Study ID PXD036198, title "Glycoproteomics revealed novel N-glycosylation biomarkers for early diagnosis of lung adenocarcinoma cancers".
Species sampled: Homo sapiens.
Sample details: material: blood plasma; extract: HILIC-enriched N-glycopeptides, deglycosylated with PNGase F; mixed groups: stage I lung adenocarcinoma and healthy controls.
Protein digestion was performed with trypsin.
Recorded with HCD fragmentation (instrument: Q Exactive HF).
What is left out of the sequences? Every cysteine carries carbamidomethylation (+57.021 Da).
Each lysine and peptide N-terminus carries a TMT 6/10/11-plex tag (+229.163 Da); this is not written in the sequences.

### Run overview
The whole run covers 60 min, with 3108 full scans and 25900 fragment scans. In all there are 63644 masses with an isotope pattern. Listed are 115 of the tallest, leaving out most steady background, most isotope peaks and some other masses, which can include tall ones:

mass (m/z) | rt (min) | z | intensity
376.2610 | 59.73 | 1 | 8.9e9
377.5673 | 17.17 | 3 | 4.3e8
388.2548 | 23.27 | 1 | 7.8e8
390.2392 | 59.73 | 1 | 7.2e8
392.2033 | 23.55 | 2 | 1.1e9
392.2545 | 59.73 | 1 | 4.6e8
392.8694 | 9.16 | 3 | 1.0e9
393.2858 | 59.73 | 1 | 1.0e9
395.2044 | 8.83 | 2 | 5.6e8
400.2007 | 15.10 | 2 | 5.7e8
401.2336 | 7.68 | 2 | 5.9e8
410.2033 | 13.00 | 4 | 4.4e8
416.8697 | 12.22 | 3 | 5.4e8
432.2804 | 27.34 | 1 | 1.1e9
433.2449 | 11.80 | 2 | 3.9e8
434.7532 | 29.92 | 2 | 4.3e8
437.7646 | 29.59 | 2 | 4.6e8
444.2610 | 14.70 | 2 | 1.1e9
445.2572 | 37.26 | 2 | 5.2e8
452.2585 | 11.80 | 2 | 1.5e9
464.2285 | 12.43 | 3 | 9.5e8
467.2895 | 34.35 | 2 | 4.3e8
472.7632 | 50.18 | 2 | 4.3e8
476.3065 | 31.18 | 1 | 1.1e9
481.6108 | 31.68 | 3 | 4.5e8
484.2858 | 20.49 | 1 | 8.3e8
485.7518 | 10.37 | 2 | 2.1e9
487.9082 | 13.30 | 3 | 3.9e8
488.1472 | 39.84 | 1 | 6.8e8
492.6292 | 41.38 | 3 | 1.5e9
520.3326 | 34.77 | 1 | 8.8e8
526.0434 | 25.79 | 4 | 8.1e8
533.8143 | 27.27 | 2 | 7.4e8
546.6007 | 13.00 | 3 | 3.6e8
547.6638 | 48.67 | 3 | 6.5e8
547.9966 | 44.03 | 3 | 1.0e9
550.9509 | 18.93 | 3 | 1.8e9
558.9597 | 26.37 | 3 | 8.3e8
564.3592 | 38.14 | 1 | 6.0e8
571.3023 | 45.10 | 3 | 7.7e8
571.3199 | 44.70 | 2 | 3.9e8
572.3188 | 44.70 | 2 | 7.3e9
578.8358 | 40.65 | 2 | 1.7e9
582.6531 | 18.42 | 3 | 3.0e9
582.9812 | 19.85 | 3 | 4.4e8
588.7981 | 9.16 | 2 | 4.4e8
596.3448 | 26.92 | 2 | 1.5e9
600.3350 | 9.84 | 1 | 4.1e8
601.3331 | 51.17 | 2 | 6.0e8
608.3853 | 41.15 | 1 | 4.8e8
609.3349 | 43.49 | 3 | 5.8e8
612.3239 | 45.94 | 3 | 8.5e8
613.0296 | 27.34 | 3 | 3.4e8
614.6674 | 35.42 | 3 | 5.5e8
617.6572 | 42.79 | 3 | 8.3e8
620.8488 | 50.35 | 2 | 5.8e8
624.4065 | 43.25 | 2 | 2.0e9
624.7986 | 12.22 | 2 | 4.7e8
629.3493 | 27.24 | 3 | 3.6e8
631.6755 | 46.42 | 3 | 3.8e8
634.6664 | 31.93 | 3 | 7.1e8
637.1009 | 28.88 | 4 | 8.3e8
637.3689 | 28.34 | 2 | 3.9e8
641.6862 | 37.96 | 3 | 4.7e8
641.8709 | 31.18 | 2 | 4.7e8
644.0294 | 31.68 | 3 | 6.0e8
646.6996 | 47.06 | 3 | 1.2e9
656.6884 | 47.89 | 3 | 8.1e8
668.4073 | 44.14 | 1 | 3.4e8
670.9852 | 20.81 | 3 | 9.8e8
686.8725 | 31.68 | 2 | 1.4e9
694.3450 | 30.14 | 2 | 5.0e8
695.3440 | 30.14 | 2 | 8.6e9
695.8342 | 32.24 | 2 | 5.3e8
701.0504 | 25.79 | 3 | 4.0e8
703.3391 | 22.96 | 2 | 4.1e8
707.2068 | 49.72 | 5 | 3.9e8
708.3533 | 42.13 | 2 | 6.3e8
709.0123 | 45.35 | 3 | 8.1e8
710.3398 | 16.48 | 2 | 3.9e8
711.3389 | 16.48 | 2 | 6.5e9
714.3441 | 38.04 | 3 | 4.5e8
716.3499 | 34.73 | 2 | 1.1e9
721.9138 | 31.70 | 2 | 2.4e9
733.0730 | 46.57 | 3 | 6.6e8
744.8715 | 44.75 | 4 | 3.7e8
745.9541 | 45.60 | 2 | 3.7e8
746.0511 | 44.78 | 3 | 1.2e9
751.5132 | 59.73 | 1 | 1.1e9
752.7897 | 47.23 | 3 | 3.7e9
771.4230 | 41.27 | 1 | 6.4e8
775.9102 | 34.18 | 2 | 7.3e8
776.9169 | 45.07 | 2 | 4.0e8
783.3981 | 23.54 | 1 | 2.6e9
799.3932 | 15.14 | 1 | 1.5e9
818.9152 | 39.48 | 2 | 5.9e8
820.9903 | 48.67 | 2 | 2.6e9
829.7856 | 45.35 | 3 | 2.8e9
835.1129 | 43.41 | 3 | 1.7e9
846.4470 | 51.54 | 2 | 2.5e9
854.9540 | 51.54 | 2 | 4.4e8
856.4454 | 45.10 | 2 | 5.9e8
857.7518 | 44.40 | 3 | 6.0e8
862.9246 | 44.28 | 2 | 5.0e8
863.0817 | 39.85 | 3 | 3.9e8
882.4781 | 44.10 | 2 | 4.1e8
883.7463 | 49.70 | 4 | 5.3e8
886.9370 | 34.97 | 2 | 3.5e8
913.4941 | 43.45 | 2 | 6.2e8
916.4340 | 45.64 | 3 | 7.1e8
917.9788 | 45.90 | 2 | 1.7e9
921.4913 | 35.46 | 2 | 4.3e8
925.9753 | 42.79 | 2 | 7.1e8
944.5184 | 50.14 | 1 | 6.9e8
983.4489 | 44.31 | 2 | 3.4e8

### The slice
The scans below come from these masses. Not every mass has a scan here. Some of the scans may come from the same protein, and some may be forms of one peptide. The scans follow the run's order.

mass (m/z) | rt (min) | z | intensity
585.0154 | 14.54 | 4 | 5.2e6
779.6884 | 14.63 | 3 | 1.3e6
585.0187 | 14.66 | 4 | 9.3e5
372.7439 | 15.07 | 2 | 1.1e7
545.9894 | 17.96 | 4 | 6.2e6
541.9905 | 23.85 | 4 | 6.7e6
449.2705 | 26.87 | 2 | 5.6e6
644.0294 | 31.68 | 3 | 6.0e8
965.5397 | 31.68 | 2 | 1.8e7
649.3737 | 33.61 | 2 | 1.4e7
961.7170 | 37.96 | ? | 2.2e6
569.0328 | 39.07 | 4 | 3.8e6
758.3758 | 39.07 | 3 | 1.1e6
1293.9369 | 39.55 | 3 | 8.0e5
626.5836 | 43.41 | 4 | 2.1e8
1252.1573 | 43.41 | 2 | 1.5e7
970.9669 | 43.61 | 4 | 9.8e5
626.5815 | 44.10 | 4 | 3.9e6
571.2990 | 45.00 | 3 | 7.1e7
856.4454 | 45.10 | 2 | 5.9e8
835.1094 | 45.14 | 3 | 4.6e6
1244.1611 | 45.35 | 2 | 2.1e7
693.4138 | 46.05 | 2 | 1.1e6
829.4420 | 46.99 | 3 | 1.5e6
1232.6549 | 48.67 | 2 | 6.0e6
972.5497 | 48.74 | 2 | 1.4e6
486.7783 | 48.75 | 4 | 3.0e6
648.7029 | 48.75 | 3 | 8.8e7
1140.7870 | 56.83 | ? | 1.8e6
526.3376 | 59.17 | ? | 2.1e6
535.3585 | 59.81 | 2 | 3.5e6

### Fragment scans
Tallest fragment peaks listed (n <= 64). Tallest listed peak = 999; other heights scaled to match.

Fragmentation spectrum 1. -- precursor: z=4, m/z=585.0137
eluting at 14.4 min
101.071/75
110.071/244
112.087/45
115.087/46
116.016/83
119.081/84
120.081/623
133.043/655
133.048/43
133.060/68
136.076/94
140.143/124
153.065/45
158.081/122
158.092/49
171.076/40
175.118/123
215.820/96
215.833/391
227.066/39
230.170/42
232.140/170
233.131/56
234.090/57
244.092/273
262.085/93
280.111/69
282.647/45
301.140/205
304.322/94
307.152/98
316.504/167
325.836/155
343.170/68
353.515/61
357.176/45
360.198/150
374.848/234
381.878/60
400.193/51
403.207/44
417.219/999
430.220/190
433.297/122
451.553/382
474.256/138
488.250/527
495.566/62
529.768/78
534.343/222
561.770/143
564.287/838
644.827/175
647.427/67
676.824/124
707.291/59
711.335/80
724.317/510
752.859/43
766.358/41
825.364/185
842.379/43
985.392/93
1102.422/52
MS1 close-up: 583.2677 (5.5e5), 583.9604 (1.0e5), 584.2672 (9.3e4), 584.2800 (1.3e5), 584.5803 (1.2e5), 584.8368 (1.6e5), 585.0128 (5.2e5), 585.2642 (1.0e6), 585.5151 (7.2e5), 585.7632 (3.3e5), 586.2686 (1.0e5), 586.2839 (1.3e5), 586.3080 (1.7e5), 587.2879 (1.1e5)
Candidate peptides:
#1 RHEEGHM[Oxidation]LN[Deamidated]CTCFGQGR as its M+2 isotope, low, 50%
#2 RHEEGHM[Oxidation]LNCTCFGQGR as its M+3 isotope, low, 40%
The 1 Da shift has two readings: isotope or deamidation.
From: Fibronectin (FN1, P02751)
Fragment assignments (first sequence): y1 = 175.12 | y2 = 232.14 | y3 = 360.20 | y4 = 417.22 | y5 = 564.29 | y5^2+ = 282.65 | y6 = 724.32 | y7 = 825.36 | y8 = 985.39 | b6^2+ = 488.25 | b6^3+ = 325.84 | b7^2+ = 561.77 | b7^3+ = 374.85 | y1-NH3 = 158.09 | y3-NH3 = 343.17 | y4-NH3 = 400.19 | y6-NH3 = 707.29 | int. CT-CO = 234.09 | int. CT = 262.09 | imm Q = 101.07 | imm H = 110.07 | imm R-NH3 = 112.09 | imm F = 120.08 | imm C(cam) = 133.04 | intact tag = 230.17

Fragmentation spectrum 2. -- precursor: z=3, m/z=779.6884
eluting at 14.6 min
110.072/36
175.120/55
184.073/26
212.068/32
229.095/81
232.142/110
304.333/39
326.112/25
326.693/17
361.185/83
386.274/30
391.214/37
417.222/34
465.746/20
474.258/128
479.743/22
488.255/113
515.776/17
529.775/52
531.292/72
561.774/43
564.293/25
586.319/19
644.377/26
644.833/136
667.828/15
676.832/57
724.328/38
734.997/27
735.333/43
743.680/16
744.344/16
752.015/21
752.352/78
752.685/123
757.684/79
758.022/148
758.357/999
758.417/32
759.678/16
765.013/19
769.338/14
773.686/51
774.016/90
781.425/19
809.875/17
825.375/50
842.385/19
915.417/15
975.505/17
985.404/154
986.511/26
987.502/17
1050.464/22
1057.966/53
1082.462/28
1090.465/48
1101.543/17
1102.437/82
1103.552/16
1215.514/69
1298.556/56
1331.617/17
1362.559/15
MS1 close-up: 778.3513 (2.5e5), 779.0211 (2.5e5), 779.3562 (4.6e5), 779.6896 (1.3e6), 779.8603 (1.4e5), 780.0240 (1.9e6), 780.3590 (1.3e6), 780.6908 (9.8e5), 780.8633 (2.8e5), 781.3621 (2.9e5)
Candidate peptides:
#1 RHEEGHM[Oxidation]LNCTCFGQGR as its M+3 isotope, moderate, 70%
#2 RHEEGHM[Oxidation]LN[Deamidated]CTCFGQGR as its M+2 isotope, very low, 25%
The 1 Da shift has two readings: isotope or deamidation.
From: Fibronectin (FN1, P02751)
Fragment assignments (first sequence): y1 = 175.12 | y2 = 232.14 | y4 = 417.22 | y5 = 564.29 | y6 = 724.33 | y7 = 825.38 | y8 = 985.40 | b1 = 386.27 | b3^2+ = 326.69 | b4 = 781.43 | b4^2+ = 391.21 | b6 = 975.51 | b6^2+ = 488.26 | b7^2+ = 561.77 | b6-NH3^2+ = 479.74 | imm H = 110.07

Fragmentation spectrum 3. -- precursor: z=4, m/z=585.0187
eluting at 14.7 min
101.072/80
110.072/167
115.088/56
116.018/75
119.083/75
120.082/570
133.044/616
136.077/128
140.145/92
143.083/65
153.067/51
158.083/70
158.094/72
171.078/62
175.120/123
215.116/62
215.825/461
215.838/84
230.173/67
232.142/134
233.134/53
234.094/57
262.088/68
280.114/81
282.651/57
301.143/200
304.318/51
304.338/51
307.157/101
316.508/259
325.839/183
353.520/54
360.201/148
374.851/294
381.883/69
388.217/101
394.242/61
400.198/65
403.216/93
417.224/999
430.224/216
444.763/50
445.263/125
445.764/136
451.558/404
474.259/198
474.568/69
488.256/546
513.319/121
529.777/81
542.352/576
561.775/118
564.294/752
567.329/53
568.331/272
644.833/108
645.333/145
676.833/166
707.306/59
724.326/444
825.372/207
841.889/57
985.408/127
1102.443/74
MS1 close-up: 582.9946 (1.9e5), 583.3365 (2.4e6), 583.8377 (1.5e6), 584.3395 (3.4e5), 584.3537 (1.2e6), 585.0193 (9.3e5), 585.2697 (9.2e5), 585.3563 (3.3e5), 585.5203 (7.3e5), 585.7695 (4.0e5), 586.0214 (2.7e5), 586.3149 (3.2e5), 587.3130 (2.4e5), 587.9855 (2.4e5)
Candidate peptides:
#1 RHEEGHM[Oxidation]LNCTCFGQGR as its M+3 isotope, high, 90%
#2 RHEEGHM[Oxidation]LN[Deamidated]CTCFGQGR as its M+2 isotope, very low, 10%
The 1 Da shift has two readings: isotope or deamidation.
From: Fibronectin (FN1, P02751)
Fragment assignments (first sequence): y1 = 175.12 | y2 = 232.14 | y3 = 360.20 | y4 = 417.22 | y5 = 564.29 | y5^2+ = 282.65 | y6 = 724.33 | y7 = 825.37 | y8 = 985.41 | b6^2+ = 488.26 | b6^3+ = 325.84 | b7^2+ = 561.78 | b7^3+ = 374.85 | y1-NH3 = 158.09 | y2-NH3 = 215.12 | y4-NH3 = 400.20 | y6-NH3 = 707.31 | int. CT-CO = 234.09 | int. CT = 262.09 | imm Q = 101.07 | imm H = 110.07 | imm F = 120.08 | imm C(cam) = 133.04 | intact tag = 230.17

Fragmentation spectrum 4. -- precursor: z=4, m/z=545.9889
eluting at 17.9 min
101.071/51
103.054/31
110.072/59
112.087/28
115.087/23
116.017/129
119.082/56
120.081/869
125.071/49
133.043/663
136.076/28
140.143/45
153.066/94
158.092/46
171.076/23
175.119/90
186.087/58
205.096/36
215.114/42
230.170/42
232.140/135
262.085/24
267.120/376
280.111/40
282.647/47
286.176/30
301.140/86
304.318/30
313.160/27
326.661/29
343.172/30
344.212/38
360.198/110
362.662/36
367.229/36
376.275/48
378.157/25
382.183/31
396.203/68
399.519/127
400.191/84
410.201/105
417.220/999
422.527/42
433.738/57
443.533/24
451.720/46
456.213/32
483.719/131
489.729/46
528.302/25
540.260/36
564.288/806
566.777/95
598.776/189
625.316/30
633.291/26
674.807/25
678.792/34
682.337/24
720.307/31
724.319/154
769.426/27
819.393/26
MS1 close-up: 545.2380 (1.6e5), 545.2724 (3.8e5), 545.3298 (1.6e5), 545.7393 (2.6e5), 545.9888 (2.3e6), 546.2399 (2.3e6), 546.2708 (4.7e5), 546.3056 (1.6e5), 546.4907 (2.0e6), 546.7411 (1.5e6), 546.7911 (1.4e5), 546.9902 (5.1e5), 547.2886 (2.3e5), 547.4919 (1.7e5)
Candidate peptides:
#1 HEEGHM[Oxidation]LN[Deamidated]CTCFGQGR as its M+2 isotope, low, 55%
#2 HEEGHM[Oxidation]LNCTCFGQGR as its M+3 isotope, very low, 35%
The 1 Da shift has two readings: isotope or deamidation.
From: Fibronectin (FN1, P02751)
Fragment assignments (first sequence): y1 = 175.12 | y2 = 232.14 | y3 = 360.20 | y4 = 417.22 | y5 = 564.29 | y5^2+ = 282.65 | y6 = 724.32 | y6^2+ = 362.66 | b1 = 367.23 | b3 = 625.32 | b3^2+ = 313.16 | b4 = 682.34 | b5 = 819.39 | b5^2+ = 410.20 | b6^2+ = 483.72 | b7^2+ = 540.26 | y1-NH3 = 158.09 | y2-NH3 = 215.11 | y3-NH3 = 343.17 | y4-NH3 = 400.19 | int. GQ = 186.09 | int. FG = 205.10 | int. CT = 262.09 | imm Q = 101.07 | imm H = 110.07 | imm R-NH3 = 112.09 | imm F = 120.08 | imm C(cam) = 133.04 | intact tag = 230.17

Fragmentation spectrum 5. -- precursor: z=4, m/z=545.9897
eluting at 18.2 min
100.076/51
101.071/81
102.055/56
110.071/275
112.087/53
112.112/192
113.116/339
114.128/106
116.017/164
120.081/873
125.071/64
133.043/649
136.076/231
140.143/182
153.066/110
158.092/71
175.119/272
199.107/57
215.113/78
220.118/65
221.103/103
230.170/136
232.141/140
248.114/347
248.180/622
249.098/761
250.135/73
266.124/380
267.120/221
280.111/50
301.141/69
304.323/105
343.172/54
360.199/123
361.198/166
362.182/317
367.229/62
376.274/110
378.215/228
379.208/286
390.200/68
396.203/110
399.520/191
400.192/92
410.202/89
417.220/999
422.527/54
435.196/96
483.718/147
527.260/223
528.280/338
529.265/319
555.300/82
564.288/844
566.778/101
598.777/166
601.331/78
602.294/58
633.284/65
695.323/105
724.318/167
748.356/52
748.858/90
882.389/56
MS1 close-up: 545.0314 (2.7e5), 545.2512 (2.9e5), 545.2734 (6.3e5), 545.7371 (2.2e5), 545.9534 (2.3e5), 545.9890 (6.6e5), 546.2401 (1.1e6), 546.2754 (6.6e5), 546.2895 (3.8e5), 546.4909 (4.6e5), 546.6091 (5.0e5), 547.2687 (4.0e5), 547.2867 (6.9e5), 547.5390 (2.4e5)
Candidate peptides:
#1 HEEGHM[Oxidation]LN[Deamidated]CTCFGQGR as its M+2 isotope, low, 50%
#2 HEEGHM[Oxidation]LNCTCFGQGR as its M+3 isotope, low, 40%
The 1 Da shift has two readings: isotope or deamidation.
From: Fibronectin (FN1, P02751)
Fragment assignments (first sequence): y1 = 175.12 | y2 = 232.14 | y3 = 360.20 | y4 = 417.22 | y5 = 564.29 | y6 = 724.32 | b1 = 367.23 | b5^2+ = 410.20 | b6^2+ = 483.72 | y1-NH3 = 158.09 | y2-NH3 = 215.11 | y3-NH3 = 343.17 | y4-NH3 = 400.19 | imm Q = 101.07 | imm E = 102.06 | imm H = 110.07 | imm R-NH3 = 112.09 | imm F = 120.08 | imm C(cam) = 133.04 | intact tag = 230.17

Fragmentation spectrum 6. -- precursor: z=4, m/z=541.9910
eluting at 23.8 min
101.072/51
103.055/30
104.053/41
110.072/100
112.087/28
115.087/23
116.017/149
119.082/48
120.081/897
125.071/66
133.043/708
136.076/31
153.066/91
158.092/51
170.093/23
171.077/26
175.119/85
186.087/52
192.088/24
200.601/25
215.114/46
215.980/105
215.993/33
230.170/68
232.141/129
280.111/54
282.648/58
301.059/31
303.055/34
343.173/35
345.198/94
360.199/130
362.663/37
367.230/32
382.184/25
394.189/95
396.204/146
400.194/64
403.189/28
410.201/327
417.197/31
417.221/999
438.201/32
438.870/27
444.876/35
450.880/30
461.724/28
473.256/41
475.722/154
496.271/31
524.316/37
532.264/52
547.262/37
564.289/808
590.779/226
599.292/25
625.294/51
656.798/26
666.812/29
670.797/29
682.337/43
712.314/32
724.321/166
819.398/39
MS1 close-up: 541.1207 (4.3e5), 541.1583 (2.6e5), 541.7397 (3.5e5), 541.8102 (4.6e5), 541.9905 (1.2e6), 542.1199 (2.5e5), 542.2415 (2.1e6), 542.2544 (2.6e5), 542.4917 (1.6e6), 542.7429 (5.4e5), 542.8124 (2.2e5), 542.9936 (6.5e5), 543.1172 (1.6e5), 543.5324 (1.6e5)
Candidate peptides:
#1 HEEGHMLN[Deamidated]CTCFGQGR as its M+2 isotope, low, 45%
#2 HEEGHMLNCTCFGQGR as its M+3 isotope, low, 45%
The 1 Da shift has two readings: isotope or deamidation.
From: Fibronectin (FN1, P02751)
Fragment assignments (first sequence): y1 = 175.12 | y2 = 232.14 | y3 = 360.20 | y4 = 417.22 | y5 = 564.29 | y5^2+ = 282.65 | y6 = 724.32 | y6^2+ = 362.66 | b1 = 367.23 | b2 = 496.27 | b4 = 682.34 | b5 = 819.40 | b5^2+ = 410.20 | b6^2+ = 475.72 | b7^2+ = 532.26 | y1-NH3 = 158.09 | y2-NH3 = 215.11 | y3-NH3 = 343.17 | y4-NH3 = 400.19 | y4-NH3^2+ = 200.60 | y5-NH3 = 547.26 | int. GQ = 186.09 | imm Q = 101.07 | imm M = 104.05 | imm H = 110.07 | imm R-NH3 = 112.09 | imm F = 120.08 | imm C(cam) = 133.04 | intact tag = 230.17

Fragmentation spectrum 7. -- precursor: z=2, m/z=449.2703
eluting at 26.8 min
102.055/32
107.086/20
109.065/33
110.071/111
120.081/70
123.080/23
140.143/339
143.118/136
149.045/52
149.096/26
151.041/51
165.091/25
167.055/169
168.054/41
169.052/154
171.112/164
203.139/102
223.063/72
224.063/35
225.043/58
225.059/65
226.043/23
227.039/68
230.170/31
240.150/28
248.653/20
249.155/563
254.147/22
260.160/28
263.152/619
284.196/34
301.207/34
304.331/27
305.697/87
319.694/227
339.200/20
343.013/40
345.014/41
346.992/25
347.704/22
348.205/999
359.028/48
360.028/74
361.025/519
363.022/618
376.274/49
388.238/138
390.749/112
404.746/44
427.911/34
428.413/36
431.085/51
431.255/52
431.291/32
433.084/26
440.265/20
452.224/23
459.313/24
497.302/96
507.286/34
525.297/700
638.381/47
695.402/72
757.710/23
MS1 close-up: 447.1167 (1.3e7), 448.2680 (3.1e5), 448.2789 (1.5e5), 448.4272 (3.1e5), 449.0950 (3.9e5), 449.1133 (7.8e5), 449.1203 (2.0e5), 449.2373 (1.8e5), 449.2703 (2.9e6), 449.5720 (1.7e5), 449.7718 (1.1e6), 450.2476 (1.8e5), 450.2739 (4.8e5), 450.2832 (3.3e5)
Candidate peptides:
#1 ASHLGLA, high, 95%
From: Complement C3 (C3, P01024)
Fragment assignments: y2 = 203.14 | y3 = 260.16 | b1 = 301.21 | b2 = 388.24 | b3 = 525.30 | b4 = 638.38 | b4^2+ = 319.69 | b5 = 695.40 | b5^2+ = 348.21 | b6^2+ = 404.75 | b3-H2O = 507.29 | b5-H2O^2+ = 339.20 | a3 = 497.30 | parent-H2O^2+ = 440.27 | int. LGL = 284.20 | imm H = 110.07 | intact tag = 230.17

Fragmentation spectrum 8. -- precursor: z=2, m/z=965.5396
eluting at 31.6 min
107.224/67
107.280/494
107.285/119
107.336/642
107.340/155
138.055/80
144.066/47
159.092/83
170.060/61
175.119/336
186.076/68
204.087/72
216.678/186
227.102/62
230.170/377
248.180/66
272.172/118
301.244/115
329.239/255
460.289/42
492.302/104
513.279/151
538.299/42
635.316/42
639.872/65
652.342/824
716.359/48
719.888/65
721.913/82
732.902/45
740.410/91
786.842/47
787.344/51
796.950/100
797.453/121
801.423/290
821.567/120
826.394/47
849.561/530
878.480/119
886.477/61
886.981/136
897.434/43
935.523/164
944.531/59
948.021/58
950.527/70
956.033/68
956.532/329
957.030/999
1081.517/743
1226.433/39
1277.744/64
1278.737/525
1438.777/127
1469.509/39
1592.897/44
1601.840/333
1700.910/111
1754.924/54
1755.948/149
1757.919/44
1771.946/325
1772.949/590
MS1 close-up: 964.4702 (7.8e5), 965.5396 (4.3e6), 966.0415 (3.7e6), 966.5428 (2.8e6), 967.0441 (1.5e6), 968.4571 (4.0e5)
Candidate peptides:
#1 VYKPSAGN[Deamidated]NSLYR as its M+2 isotope, high, 85%
#2 VYKPSAGNNSLYR as its M+3 isotope, very low, 5%
The 1 Da shift has two readings: isotope or deamidation.
From: Beta-2-glycoprotein 1 (APOH, P02749)
Fragment assignments (first sequence): y1 = 175.12 | y4 = 538.30 | y5 = 652.34 | b1 = 329.24 | b2 = 492.30 | b3 = 849.56 | y5-NH3 = 635.32 | a1 = 301.24 | a3 = 821.57 | intact tag = 230.17

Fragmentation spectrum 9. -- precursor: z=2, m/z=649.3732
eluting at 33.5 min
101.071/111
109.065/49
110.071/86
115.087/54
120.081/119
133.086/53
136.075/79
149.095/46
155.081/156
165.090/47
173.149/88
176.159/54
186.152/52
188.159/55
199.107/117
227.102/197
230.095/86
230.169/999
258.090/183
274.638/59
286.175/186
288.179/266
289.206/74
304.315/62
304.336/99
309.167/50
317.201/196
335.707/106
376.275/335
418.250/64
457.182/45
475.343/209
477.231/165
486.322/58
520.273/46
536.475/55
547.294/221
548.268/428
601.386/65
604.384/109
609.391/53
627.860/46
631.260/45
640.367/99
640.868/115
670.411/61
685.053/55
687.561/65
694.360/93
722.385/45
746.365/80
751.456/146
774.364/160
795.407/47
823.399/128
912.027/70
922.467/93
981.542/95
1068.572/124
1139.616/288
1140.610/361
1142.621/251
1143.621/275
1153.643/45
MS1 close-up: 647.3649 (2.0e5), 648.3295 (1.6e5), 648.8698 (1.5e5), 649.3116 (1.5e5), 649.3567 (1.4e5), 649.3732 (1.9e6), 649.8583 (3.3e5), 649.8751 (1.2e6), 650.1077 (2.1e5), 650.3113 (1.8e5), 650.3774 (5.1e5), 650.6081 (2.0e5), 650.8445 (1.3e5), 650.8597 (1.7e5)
Candidate peptides:
#1 STEFEVK, very high, 99%
From: Complement C3 (C3, P01024)
Fragment assignments: y1 = 376.28 | y2 = 475.34 | y3 = 604.38 | y4 = 751.46 | y6 = 981.54 | b1 = 317.20 | b2 = 418.25 | b3 = 547.29 | b4 = 694.36 | b5 = 823.40 | b6 = 922.47 | a1 = 289.21 | a5 = 795.41 | parent-H2O^2+ = 640.37 | imm F = 120.08 | intact tag = 230.17 | parent-H2O^2+ isotope = 640.87

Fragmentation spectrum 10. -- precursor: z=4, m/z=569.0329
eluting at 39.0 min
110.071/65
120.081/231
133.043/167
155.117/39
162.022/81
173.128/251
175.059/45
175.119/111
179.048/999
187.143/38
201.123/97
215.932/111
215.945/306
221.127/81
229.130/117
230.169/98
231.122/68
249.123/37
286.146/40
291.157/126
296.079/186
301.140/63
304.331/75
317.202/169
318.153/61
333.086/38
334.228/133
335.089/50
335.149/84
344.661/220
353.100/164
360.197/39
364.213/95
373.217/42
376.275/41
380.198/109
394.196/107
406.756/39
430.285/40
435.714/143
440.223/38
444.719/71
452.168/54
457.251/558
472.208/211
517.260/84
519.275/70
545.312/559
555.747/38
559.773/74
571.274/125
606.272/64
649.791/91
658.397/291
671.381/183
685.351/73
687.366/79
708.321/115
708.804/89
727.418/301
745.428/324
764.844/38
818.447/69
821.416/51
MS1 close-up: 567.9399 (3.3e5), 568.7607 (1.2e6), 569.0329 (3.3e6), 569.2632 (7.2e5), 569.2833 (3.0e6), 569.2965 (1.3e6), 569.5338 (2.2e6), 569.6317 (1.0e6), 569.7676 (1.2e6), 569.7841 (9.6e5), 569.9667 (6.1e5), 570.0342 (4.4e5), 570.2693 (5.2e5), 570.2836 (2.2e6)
Candidate peptides:
#1 LSDLSINSTECLHVHCR as its M+3 isotope, low, 50%
#2 LSDLSIN[Deamidated]STECLHVHCR as its M+2 isotope, low, 50%
The 1 Da shift has two readings: isotope or deamidation.
From: Complement factor I (CFI, P05156)
Fragment assignments (first sequence): y1 = 175.12 | y2 = 335.15 | y3 = 472.21 | y4 = 571.27 | y6 = 821.42 | y8^2+ = 555.75 | y9^2+ = 606.27 | y10^2+ = 649.79 | b2 = 430.29 | b3 = 545.31 | b4 = 658.40 | b5 = 745.43 | b5-H2O = 727.42 | imm H = 110.07 | imm C(cam) = 133.04 | intact tag = 230.17

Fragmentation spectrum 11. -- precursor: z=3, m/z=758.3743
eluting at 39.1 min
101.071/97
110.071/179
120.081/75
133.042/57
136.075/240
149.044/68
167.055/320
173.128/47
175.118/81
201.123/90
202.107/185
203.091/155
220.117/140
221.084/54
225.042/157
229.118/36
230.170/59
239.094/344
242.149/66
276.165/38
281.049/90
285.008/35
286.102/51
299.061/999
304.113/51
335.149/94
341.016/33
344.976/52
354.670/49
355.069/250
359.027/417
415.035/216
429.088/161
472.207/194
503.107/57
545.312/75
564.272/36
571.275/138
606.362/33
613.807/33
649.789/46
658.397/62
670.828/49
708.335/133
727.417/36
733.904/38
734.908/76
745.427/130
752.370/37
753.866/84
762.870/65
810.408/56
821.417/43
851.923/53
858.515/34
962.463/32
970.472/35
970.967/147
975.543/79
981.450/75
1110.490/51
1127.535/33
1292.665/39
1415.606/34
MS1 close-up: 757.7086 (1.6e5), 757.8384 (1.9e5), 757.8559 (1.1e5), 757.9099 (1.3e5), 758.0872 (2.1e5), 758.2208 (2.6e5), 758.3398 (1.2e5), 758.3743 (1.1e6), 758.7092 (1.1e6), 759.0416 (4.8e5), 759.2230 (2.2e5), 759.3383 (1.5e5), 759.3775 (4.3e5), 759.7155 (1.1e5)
Candidate peptides:
#1 LSDLSINSTECLHVHCR as its M+3 isotope, low, 55%
#2 LSDLSIN[Deamidated]STECLHVHCR as its M+2 isotope, low, 45%
The 1 Da shift has two readings: isotope or deamidation.
From: Complement factor I (CFI, P05156)
Fragment assignments (first sequence): y1 = 175.12 | y2 = 335.15 | y3 = 472.21 | y4 = 571.28 | y5 = 708.34 | y5^2+ = 354.67 | y6 = 821.42 | y7 = 981.45 | y8 = 1110.49 | y10^2+ = 649.79 | b3 = 545.31 | b4 = 658.40 | b5 = 745.43 | b6 = 858.52 | b5-H2O = 727.42 | imm H = 110.07 | imm C(cam) = 133.04 | intact tag = 230.17

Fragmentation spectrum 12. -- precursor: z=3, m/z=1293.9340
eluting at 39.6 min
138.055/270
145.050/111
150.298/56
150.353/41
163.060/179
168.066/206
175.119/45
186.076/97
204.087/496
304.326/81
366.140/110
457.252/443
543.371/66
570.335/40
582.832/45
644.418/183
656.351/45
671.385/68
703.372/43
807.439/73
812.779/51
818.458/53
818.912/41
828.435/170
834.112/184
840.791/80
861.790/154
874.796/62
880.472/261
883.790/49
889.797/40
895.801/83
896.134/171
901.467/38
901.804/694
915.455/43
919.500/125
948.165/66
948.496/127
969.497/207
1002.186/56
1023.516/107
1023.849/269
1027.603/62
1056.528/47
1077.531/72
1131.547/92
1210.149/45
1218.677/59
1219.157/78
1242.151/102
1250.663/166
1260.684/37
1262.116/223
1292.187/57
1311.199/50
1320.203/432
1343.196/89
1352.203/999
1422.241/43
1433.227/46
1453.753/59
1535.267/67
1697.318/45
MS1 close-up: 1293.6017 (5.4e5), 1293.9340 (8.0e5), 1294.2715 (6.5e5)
Candidate peptides:
#1 TVLTPATNHM[Oxidation]GN[Glycan:HexNAc2Hex6]VTFTIPANR as its M+1 isotope, high, 90%
From: Complement C3 (C3, P01024)
Fragment assignments: y1 = 175.12 | y4 = 457.25 | y5 = 570.34 | y6 = 671.39 | y7 = 818.46 | y8 = 919.50 | b3 = 543.37 | b4 = 644.42 | b8 = 1027.60 | b9^2+ = 582.83 | b10^2+ = 656.35 | oxonium HexNAc fragment = 138.06 | oxonium HexNAc-2H2O = 168.07 | oxonium HexNAc-H2O = 186.08 | oxonium HexNAc = 204.09 | oxonium HexHexNAc = 366.14 | Y0^3+ = 834.11 | Y1^3+ = 901.80 | Y2^3+ = 969.50 | Y3^3+ = 1023.52 | Y4^3+ = 1077.53 | Y5^3+ = 1131.55 | Y0^2+ = 1250.66 | Y1^2+ = 1352.20 | Y2^2+ = 1453.75 | Y3^3+ isotope = 1023.85

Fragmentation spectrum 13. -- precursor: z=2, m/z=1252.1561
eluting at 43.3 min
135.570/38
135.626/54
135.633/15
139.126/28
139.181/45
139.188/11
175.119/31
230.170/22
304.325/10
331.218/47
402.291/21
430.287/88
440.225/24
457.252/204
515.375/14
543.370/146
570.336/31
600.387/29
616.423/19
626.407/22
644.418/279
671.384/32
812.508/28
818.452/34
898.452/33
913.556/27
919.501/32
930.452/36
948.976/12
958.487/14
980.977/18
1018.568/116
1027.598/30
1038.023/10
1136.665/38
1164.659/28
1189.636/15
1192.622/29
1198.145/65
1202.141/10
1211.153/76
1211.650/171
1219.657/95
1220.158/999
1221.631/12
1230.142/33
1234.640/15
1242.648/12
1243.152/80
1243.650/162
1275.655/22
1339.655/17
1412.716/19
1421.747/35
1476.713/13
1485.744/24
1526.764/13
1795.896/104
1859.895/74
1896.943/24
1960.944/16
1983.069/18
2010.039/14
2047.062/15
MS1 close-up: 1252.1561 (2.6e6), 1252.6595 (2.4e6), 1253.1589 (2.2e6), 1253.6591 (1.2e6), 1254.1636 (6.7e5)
Candidate peptides:
#1 TVLTPATNHM[Oxidation]GNVTFTIPANR as its M+3 isotope, high, 90%
#2 TVLTPATNHM[Oxidation]GN[Deamidated]VTFTIPANR as its M+2 isotope, very low, 10%
The 1 Da shift has two readings: isotope or deamidation.
From: Complement C3 (C3, P01024)
Fragment assignments (first sequence): y1 = 175.12 | y4 = 457.25 | y5 = 570.34 | y6 = 671.38 | y7 = 818.45 | y8 = 919.50 | y9 = 1018.57 | y11 = 1189.64 | b1 = 331.22 | b2 = 430.29 | b3 = 543.37 | b4 = 644.42 | b6 = 812.51 | b7 = 913.56 | b8 = 1027.60 | b9 = 1164.66 | y4-NH3 = 440.23 | b4-H2O = 626.41 | a2 = 402.29 | a3 = 515.38 | a4 = 616.42 | a9 = 1136.67 | intact tag = 230.17

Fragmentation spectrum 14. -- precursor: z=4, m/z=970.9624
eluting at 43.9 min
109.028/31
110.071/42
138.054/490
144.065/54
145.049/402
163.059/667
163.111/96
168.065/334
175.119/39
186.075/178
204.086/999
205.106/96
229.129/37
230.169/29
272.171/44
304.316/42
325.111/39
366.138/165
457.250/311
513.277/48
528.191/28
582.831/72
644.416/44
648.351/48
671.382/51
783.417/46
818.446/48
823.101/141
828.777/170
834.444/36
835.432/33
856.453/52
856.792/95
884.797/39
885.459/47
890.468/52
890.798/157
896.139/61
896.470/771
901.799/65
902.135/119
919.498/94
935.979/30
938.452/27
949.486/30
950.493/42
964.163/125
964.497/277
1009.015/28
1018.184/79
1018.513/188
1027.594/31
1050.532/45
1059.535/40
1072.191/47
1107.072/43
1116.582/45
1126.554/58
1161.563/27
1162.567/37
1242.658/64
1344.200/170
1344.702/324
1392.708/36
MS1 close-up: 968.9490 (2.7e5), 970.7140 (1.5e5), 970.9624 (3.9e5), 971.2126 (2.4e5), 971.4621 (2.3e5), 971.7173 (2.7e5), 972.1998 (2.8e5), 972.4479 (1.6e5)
Candidate peptides: unassigned

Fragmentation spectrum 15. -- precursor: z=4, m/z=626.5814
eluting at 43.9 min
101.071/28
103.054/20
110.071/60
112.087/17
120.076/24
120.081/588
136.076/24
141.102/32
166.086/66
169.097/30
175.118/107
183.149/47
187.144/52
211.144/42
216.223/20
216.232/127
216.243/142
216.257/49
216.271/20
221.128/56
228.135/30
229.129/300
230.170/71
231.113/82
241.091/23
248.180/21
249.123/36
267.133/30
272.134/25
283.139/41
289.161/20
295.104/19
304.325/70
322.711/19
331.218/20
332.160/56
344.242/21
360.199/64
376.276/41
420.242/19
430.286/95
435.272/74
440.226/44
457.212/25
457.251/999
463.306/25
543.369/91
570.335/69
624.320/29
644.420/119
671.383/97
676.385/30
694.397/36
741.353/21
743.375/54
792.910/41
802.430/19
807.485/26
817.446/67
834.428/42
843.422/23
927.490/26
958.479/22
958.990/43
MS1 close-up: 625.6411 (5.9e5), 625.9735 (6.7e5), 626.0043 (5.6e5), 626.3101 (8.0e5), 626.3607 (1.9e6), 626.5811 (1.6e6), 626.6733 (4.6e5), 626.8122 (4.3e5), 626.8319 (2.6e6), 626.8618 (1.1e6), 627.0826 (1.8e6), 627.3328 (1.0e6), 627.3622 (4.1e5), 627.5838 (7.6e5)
Candidate peptides:
#1 TVLTPATN[Deamidated]HM[Oxidation]GNVTFTIPANR as its M+2 isotope, very low, 35%
#2 TVLTPATNHM[Oxidation]GN[Deamidated]VTFTIPANR as its M+2 isotope, very low, 25%
#3 TVLTPATNHM[Oxidation]GNVTFTIPANR as its M+3 isotope, very low, 25%
The 1 Da shift has two readings: isotope or deamidation.
From: Complement C3 (C3, P01024)
Fragment assignments (first sequence): y1 = 175.12 | y2 = 289.16 | y3 = 360.20 | y4 = 457.25 | y4^2+ = 229.13 | y5 = 570.34 | y6 = 671.38 | b1 = 331.22 | b2 = 430.29 | b3 = 543.37 | b4 = 644.42 | y2-NH3 = 272.13 | y4-NH3 = 440.23 | int. PA-CO = 141.10 | int. PA = 169.10 | int. IP-CO = 183.15 | int. IP = 211.14 | int. TF-CO = 221.13 | int. TF-H2O = 231.11 | int. TF = 249.12 | int. PAN = 283.14 | imm H = 110.07 | imm R-NH3 = 112.09 | imm F = 120.08 | intact tag = 230.17

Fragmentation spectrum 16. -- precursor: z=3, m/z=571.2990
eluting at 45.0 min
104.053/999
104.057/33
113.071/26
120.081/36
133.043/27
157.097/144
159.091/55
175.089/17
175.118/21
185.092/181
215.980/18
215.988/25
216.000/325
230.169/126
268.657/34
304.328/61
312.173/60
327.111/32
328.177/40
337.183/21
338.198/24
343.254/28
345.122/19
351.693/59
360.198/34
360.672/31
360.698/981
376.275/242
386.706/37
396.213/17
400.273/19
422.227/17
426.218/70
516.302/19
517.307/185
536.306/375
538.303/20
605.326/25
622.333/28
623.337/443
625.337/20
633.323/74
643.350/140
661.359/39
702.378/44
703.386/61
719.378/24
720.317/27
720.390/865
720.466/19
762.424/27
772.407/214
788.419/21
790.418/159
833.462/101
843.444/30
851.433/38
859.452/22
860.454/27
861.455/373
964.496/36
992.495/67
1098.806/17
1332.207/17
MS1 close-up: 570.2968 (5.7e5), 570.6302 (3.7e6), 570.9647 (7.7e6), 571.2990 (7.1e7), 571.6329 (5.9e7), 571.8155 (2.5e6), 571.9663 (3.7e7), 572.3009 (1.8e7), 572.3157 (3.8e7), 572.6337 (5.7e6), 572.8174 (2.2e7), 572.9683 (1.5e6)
Candidate peptides:
#1 LGN[Deamidated]WSAMPSCK as its M+2 isotope, high, 90%
From: Beta-2-glycoprotein 1 (APOH, P02749)
Fragment assignments: y1 = 376.28 | y2 = 536.31 | y2^2+ = 268.66 | y3 = 623.34 | y3^2+ = 312.17 | y4 = 720.39 | y4^2+ = 360.70 | y5 = 851.43 | y5^2+ = 426.22 | b1 = 343.25 | b2 = 400.27 | b5 = 788.42 | b6 = 859.45 | y3-H2O = 605.33 | y4-H2O = 702.38 | y4-H2O^2+ = 351.69 | int. PS-CO = 157.10 | int. PS = 185.09 | int. PSC-H2O = 327.11 | int. PSC = 345.12 | imm M = 104.05 | imm C(cam) = 133.04 | imm W = 159.09 | intact tag = 230.17 | y4-H2O isotope = 703.39 | b6 isotope = 860.45 | b6 2nd isotope = 861.46

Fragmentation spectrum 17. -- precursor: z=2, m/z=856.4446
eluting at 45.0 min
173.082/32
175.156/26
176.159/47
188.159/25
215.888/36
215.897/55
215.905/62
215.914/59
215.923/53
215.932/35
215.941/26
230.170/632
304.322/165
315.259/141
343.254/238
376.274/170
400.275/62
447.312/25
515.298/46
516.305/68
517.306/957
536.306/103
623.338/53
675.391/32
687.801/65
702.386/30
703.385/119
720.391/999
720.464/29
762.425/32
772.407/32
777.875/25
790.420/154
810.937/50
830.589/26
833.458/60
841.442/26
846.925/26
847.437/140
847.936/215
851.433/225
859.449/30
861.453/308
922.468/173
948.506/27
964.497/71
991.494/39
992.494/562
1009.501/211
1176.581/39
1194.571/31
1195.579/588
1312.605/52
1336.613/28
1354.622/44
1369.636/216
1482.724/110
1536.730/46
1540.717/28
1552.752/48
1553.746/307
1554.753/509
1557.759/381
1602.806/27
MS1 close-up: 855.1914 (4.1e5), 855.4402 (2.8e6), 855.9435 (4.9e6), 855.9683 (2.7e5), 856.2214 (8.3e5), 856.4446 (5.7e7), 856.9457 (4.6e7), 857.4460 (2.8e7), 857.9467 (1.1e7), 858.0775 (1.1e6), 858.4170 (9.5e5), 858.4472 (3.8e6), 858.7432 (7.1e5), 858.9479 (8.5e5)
Candidate peptides:
#1 LGN[Deamidated]WSAMPSCK as its M+2 isotope, high, 90%
From: Beta-2-glycoprotein 1 (APOH, P02749)
Fragment assignments: y1 = 376.27 | y2 = 536.31 | y3 = 623.34 | y4 = 720.39 | y5 = 851.43 | y6 = 922.47 | y7 = 1009.50 | y8 = 1195.58 | b1 = 343.25 | b2 = 400.28 | b3 = 515.30 | b6 = 859.45 | y4-H2O = 702.39 | y7-H2O = 991.49 | b6-H2O = 841.44 | a1 = 315.26 | parent-NH3^2+ = 846.93 | intact tag = 230.17 | b3 isotope = 516.31 | b3 2nd isotope = 517.31 | y4-H2O isotope = 703.39 | y7-H2O isotope = 992.49

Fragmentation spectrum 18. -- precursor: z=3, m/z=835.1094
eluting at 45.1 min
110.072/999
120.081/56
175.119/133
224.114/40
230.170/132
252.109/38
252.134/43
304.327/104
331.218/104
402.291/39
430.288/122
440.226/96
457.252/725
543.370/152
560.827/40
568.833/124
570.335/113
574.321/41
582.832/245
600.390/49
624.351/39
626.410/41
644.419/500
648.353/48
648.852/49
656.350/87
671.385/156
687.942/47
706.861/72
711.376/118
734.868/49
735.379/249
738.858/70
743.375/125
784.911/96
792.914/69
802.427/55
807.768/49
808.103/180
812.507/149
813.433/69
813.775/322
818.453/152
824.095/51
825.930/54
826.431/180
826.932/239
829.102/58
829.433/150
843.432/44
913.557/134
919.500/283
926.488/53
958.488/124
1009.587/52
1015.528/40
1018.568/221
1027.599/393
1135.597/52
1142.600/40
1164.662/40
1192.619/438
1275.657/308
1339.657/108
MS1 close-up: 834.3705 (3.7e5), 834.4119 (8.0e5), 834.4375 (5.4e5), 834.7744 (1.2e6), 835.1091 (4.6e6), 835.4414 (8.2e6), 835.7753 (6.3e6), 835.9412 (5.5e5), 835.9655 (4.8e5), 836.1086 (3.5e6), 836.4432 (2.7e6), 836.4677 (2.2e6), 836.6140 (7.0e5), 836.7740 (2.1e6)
Candidate peptides:
#1 TVLTPATNHM[Oxidation]GNVTFTIPANR as its M+3 isotope, moderate, 65%
#2 TVLTPATNHM[Oxidation]GN[Deamidated]VTFTIPANR as its M+2 isotope, very low, 30%
The 1 Da shift has two readings: isotope or deamidation.
From: Complement C3 (C3, P01024)
Fragment assignments (first sequence): y1 = 175.12 | y4 = 457.25 | y5 = 570.34 | y6 = 671.39 | y7 = 818.45 | y8 = 919.50 | y9 = 1018.57 | b1 = 331.22 | b2 = 430.29 | b3 = 543.37 | b4 = 644.42 | b6 = 812.51 | b7 = 913.56 | b8 = 1027.60 | b9 = 1164.66 | b9^2+ = 582.83 | b10^2+ = 656.35 | y4-NH3 = 440.23 | b4-H2O = 626.41 | b8-H2O = 1009.59 | b9-NH3^2+ = 574.32 | a2 = 402.29 | int. NH-CO = 224.11 | int. NH = 252.11 | imm H = 110.07 | imm F = 120.08 | intact tag = 230.17

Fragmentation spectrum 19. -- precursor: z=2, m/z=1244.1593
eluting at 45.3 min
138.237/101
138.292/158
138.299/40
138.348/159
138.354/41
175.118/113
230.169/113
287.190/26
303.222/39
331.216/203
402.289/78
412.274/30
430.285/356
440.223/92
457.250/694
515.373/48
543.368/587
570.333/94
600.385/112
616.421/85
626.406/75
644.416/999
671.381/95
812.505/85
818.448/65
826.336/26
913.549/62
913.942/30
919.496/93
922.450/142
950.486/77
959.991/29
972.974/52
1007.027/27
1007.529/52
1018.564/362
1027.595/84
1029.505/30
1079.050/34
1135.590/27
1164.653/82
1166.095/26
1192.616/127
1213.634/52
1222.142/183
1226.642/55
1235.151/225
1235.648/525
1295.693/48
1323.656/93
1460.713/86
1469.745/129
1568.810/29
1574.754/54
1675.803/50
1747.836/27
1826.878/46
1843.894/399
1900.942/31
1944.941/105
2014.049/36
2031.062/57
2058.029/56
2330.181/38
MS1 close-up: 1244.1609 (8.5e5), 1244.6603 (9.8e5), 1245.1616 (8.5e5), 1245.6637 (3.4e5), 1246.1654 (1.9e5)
Candidate peptides:
#1 TVLTPATNHMGN[Deamidated]VTFTIPANR as its M+2 isotope, high, 85%
From: Complement C3 (C3, P01024)
Fragment assignments: y1 = 175.12 | y4 = 457.25 | y5 = 570.33 | y6 = 671.38 | y7 = 818.45 | y8 = 919.50 | y9 = 1018.56 | b1 = 331.22 | b2 = 430.29 | b3 = 543.37 | b4 = 644.42 | b6 = 812.51 | b7 = 913.55 | b8 = 1027.60 | b9 = 1164.65 | b10 = 1295.69 | y4-NH3 = 440.22 | b2-H2O = 412.27 | b4-H2O = 626.41 | a1 = 303.22 | a2 = 402.29 | a3 = 515.37 | a4 = 616.42 | intact tag = 230.17

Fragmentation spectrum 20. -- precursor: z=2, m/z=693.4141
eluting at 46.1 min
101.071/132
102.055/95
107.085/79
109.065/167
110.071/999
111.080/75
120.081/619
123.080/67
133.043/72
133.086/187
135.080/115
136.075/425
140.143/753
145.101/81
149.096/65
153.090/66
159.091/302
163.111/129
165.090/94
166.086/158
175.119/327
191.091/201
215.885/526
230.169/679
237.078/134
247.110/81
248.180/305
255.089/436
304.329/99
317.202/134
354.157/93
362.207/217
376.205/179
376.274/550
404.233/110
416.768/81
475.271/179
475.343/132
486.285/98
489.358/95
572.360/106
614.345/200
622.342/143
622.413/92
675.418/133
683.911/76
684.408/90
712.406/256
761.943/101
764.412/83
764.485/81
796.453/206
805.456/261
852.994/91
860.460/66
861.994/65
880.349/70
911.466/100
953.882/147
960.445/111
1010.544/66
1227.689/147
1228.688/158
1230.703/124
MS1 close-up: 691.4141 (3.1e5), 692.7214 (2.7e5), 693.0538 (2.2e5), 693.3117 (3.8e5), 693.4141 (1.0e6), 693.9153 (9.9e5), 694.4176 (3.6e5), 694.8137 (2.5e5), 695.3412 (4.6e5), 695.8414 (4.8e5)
Candidate peptides:
#1 SSAFAAFVK, very high, 99%
From: Complement C3 (C3, P01024)
Fragment assignments: y1 = 376.27 | y2 = 475.34 | y3 = 622.41 | y5 = 764.49 | b1 = 317.20 | b2 = 404.23 | b3 = 475.27 | b4 = 622.34 | b6 = 764.41 | b8 = 1010.54 | parent-H2O^2+ = 684.41 | imm F = 120.08 | intact tag = 230.17

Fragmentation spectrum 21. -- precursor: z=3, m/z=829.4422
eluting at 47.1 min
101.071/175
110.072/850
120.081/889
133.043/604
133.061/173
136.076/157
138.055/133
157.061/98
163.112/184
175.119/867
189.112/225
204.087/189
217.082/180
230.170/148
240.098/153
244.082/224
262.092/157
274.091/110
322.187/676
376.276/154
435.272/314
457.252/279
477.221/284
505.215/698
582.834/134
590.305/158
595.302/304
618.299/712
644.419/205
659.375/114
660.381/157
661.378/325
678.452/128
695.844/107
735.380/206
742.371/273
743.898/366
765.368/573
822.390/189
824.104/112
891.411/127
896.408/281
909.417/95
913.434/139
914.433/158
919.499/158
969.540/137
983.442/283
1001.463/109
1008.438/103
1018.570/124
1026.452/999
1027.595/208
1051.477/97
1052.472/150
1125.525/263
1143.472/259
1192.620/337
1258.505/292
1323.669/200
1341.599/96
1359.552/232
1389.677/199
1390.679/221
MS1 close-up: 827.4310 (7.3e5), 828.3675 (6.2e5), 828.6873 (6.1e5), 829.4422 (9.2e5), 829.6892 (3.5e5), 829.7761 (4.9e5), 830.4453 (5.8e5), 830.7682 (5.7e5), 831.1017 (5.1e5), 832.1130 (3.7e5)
Candidate peptides:
#1 TVLTPATNHMGNVTFTIPANR as its M+2 isotope, very low, 35%
#2 TVLTPATNHMGN[Deamidated]VTFTIPANR as its M+1 isotope, very low, 25%
The 1 Da shift has two readings: isotope or deamidation.
From: Complement C3 (C3, P01024), if the peptide is right
Fragment assignments (first sequence): y1 = 175.12 | y4 = 457.25 | y8 = 919.50 | y9 = 1018.57 | b4 = 644.42 | b8 = 1027.60 | b9^2+ = 582.83 | imm H = 110.07 | imm F = 120.08 | intact tag = 230.17

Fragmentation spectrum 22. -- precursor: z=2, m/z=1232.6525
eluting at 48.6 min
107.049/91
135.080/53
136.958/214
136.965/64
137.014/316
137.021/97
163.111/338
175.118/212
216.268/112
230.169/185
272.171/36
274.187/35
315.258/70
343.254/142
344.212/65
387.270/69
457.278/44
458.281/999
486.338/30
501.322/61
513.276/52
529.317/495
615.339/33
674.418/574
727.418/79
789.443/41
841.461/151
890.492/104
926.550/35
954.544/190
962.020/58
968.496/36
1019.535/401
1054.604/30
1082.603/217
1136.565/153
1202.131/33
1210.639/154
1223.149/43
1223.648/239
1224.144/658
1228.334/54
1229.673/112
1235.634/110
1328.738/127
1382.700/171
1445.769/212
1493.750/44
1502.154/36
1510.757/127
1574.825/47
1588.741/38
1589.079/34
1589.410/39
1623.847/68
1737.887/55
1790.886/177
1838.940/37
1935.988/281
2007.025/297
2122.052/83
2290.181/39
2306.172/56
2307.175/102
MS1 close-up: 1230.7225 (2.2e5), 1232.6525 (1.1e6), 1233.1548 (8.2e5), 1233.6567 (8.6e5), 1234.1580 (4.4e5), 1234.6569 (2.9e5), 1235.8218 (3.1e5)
Candidate peptides:
#1 LDAPTNLQFVN[Deamidated]ETDSTVLVR as its M+2 isotope, high, 85%
From: Fibronectin (FN1, P02751)
Fragment assignments: y1 = 175.12 | y2 = 274.19 | y3 = 387.27 | y4 = 486.34 | y6 = 674.42 | y7 = 789.44 | y8 = 890.49 | y9 = 1019.54 | b1 = 343.25 | b2 = 458.28 | b3 = 529.32 | b5 = 727.42 | b6 = 841.46 | b7 = 954.54 | b8 = 1082.60 | b9 = 1229.67 | b10 = 1328.74 | a1 = 315.26 | a3 = 501.32 | a7 = 926.55 | a8 = 1054.60 | intact tag = 230.17

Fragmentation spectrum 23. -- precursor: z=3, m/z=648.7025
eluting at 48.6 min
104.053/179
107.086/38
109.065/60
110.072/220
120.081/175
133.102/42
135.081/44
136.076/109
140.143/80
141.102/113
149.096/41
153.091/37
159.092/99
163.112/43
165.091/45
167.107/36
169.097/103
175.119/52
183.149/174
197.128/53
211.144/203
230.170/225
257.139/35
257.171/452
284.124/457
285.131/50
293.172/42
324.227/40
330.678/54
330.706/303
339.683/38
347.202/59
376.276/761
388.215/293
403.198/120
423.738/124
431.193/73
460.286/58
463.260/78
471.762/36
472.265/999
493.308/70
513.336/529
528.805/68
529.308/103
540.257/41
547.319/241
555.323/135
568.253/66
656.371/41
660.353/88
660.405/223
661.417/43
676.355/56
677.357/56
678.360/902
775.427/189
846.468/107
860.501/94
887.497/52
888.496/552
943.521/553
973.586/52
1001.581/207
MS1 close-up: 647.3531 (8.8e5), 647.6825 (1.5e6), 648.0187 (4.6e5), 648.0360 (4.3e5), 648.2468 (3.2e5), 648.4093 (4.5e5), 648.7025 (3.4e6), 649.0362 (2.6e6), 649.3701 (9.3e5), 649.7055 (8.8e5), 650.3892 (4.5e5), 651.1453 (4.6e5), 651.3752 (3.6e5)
Candidate peptides:
#1 N[Deamidated]LSMPLLPADFHK as its M+2 isotope, high, 90%
From: Heparin cofactor 2 (SERPIND1, P05546)
Fragment assignments: y1 = 376.28 | y2 = 513.34 | y2^2+ = 257.17 | y3 = 660.41 | y3^2+ = 330.71 | y4 = 775.43 | y4^2+ = 388.22 | y5 = 846.47 | y5^2+ = 423.74 | y6 = 943.52 | y6^2+ = 472.27 | y7^2+ = 528.81 | b4 = 676.36 | y6-H2O^2+ = 463.26 | int. PA-CO = 141.10 | int. PA = 169.10 | int. PL-CO = 183.15 | int. PL = 211.14 | int. PAD = 284.12 | int. PLL = 324.23 | int. PADF = 431.19 | int. PADFH = 568.25 | imm M = 104.05 | imm H = 110.07 | imm F = 120.08 | intact tag = 230.17 | y7^2+ isotope = 529.31 | b4 isotope = 677.36 | b4 2nd isotope = 678.36

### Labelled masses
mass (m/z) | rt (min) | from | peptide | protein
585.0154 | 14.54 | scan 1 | RHEEGHM[Oxidation]LN[Deamidated]CTCFGQGR as its M+2 isotope (uncertain) | FN1
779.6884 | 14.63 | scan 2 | RHEEGHM[Oxidation]LNCTCFGQGR as its M+3 isotope (uncertain) | FN1
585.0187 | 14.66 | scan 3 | RHEEGHM[Oxidation]LNCTCFGQGR as its M+3 isotope | FN1
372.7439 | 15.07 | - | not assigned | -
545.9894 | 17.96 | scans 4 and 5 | HEEGHM[Oxidation]LN[Deamidated]CTCFGQGR as its M+2 isotope (uncertain) | FN1
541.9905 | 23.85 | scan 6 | HEEGHMLN[Deamidated]CTCFGQGR as its M+2 isotope (uncertain) | FN1
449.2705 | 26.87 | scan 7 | ASHLGLA | C3
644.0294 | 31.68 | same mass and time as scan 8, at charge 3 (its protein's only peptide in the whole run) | VYKPSAGN[Deamidated]NSLYR as its M+2 isotope | APOH (rests on one peptide)
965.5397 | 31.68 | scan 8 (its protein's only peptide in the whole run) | VYKPSAGN[Deamidated]NSLYR as its M+2 isotope | APOH (rests on one peptide)
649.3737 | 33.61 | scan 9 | STEFEVK | C3
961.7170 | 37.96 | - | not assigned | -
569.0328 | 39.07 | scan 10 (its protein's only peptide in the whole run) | LSDLSINSTECLHVHCR as its M+3 isotope (uncertain) | CFI (rests on one peptide)
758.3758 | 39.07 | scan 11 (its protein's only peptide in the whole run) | LSDLSINSTECLHVHCR as its M+3 isotope (uncertain) | CFI (rests on one peptide)
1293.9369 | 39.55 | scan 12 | TVLTPATNHM[Oxidation]GN[Glycan:HexNAc2Hex6]VTFTIPANR as its M+1 isotope | C3
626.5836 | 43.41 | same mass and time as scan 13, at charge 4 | TVLTPATNHM[Oxidation]GNVTFTIPANR as its M+3 isotope | C3
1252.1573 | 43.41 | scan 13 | TVLTPATNHM[Oxidation]GNVTFTIPANR as its M+3 isotope | C3
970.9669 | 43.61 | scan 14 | not assigned | -
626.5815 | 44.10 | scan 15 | TVLTPATN[Deamidated]HM[Oxidation]GNVTFTIPANR as its M+2 isotope (uncertain) | C3
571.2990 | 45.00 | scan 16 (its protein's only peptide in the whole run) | LGN[Deamidated]WSAMPSCK as its M+2 isotope | APOH (rests on one peptide)
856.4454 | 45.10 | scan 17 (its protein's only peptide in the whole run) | LGN[Deamidated]WSAMPSCK as its M+2 isotope | APOH (rests on one peptide)
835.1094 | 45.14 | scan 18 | TVLTPATNHM[Oxidation]GNVTFTIPANR as its M+3 isotope (uncertain) | C3
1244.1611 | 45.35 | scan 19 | TVLTPATNHMGN[Deamidated]VTFTIPANR as its M+2 isotope | C3
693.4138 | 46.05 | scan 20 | SSAFAAFVK | C3
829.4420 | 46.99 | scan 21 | TVLTPATNHMGNVTFTIPANR as its M+2 isotope (only a guess) | C3, if the peptide is right
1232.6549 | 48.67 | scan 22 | LDAPTNLQFVN[Deamidated]ETDSTVLVR as its M+2 isotope | FN1
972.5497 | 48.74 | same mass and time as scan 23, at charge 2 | N[Deamidated]LSMPLLPADFHK as its M+2 isotope | SERPIND1
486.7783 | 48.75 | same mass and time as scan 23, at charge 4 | N[Deamidated]LSMPLLPADFHK as its M+2 isotope | SERPIND1
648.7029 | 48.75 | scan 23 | N[Deamidated]LSMPLLPADFHK as its M+2 isotope | SERPIND1
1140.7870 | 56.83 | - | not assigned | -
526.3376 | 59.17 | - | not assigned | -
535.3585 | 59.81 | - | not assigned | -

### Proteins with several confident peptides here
- Scans 1, 2, 3, 4, 5, 6 and 22: 3 peptides of Fibronectin (FN1, P02751). These scans cover residues 534-550 and 997-1016 of its 2477 residues.
- Scans 7, 9, 12, 13, 15, 18, 19 and 20: 4 peptides of Complement C3 (C3, P01024). These scans cover residues 74-94, 219-225, 741-747 and 1063-1071 of its 1663 residues. Scan 21 may belong here too.
- Scans 8, 16 and 17: 2 peptides of Beta-2-glycoprotein 1 (APOH, P02749). These scans cover residues 155-167 and 251-261 of its 345 residues.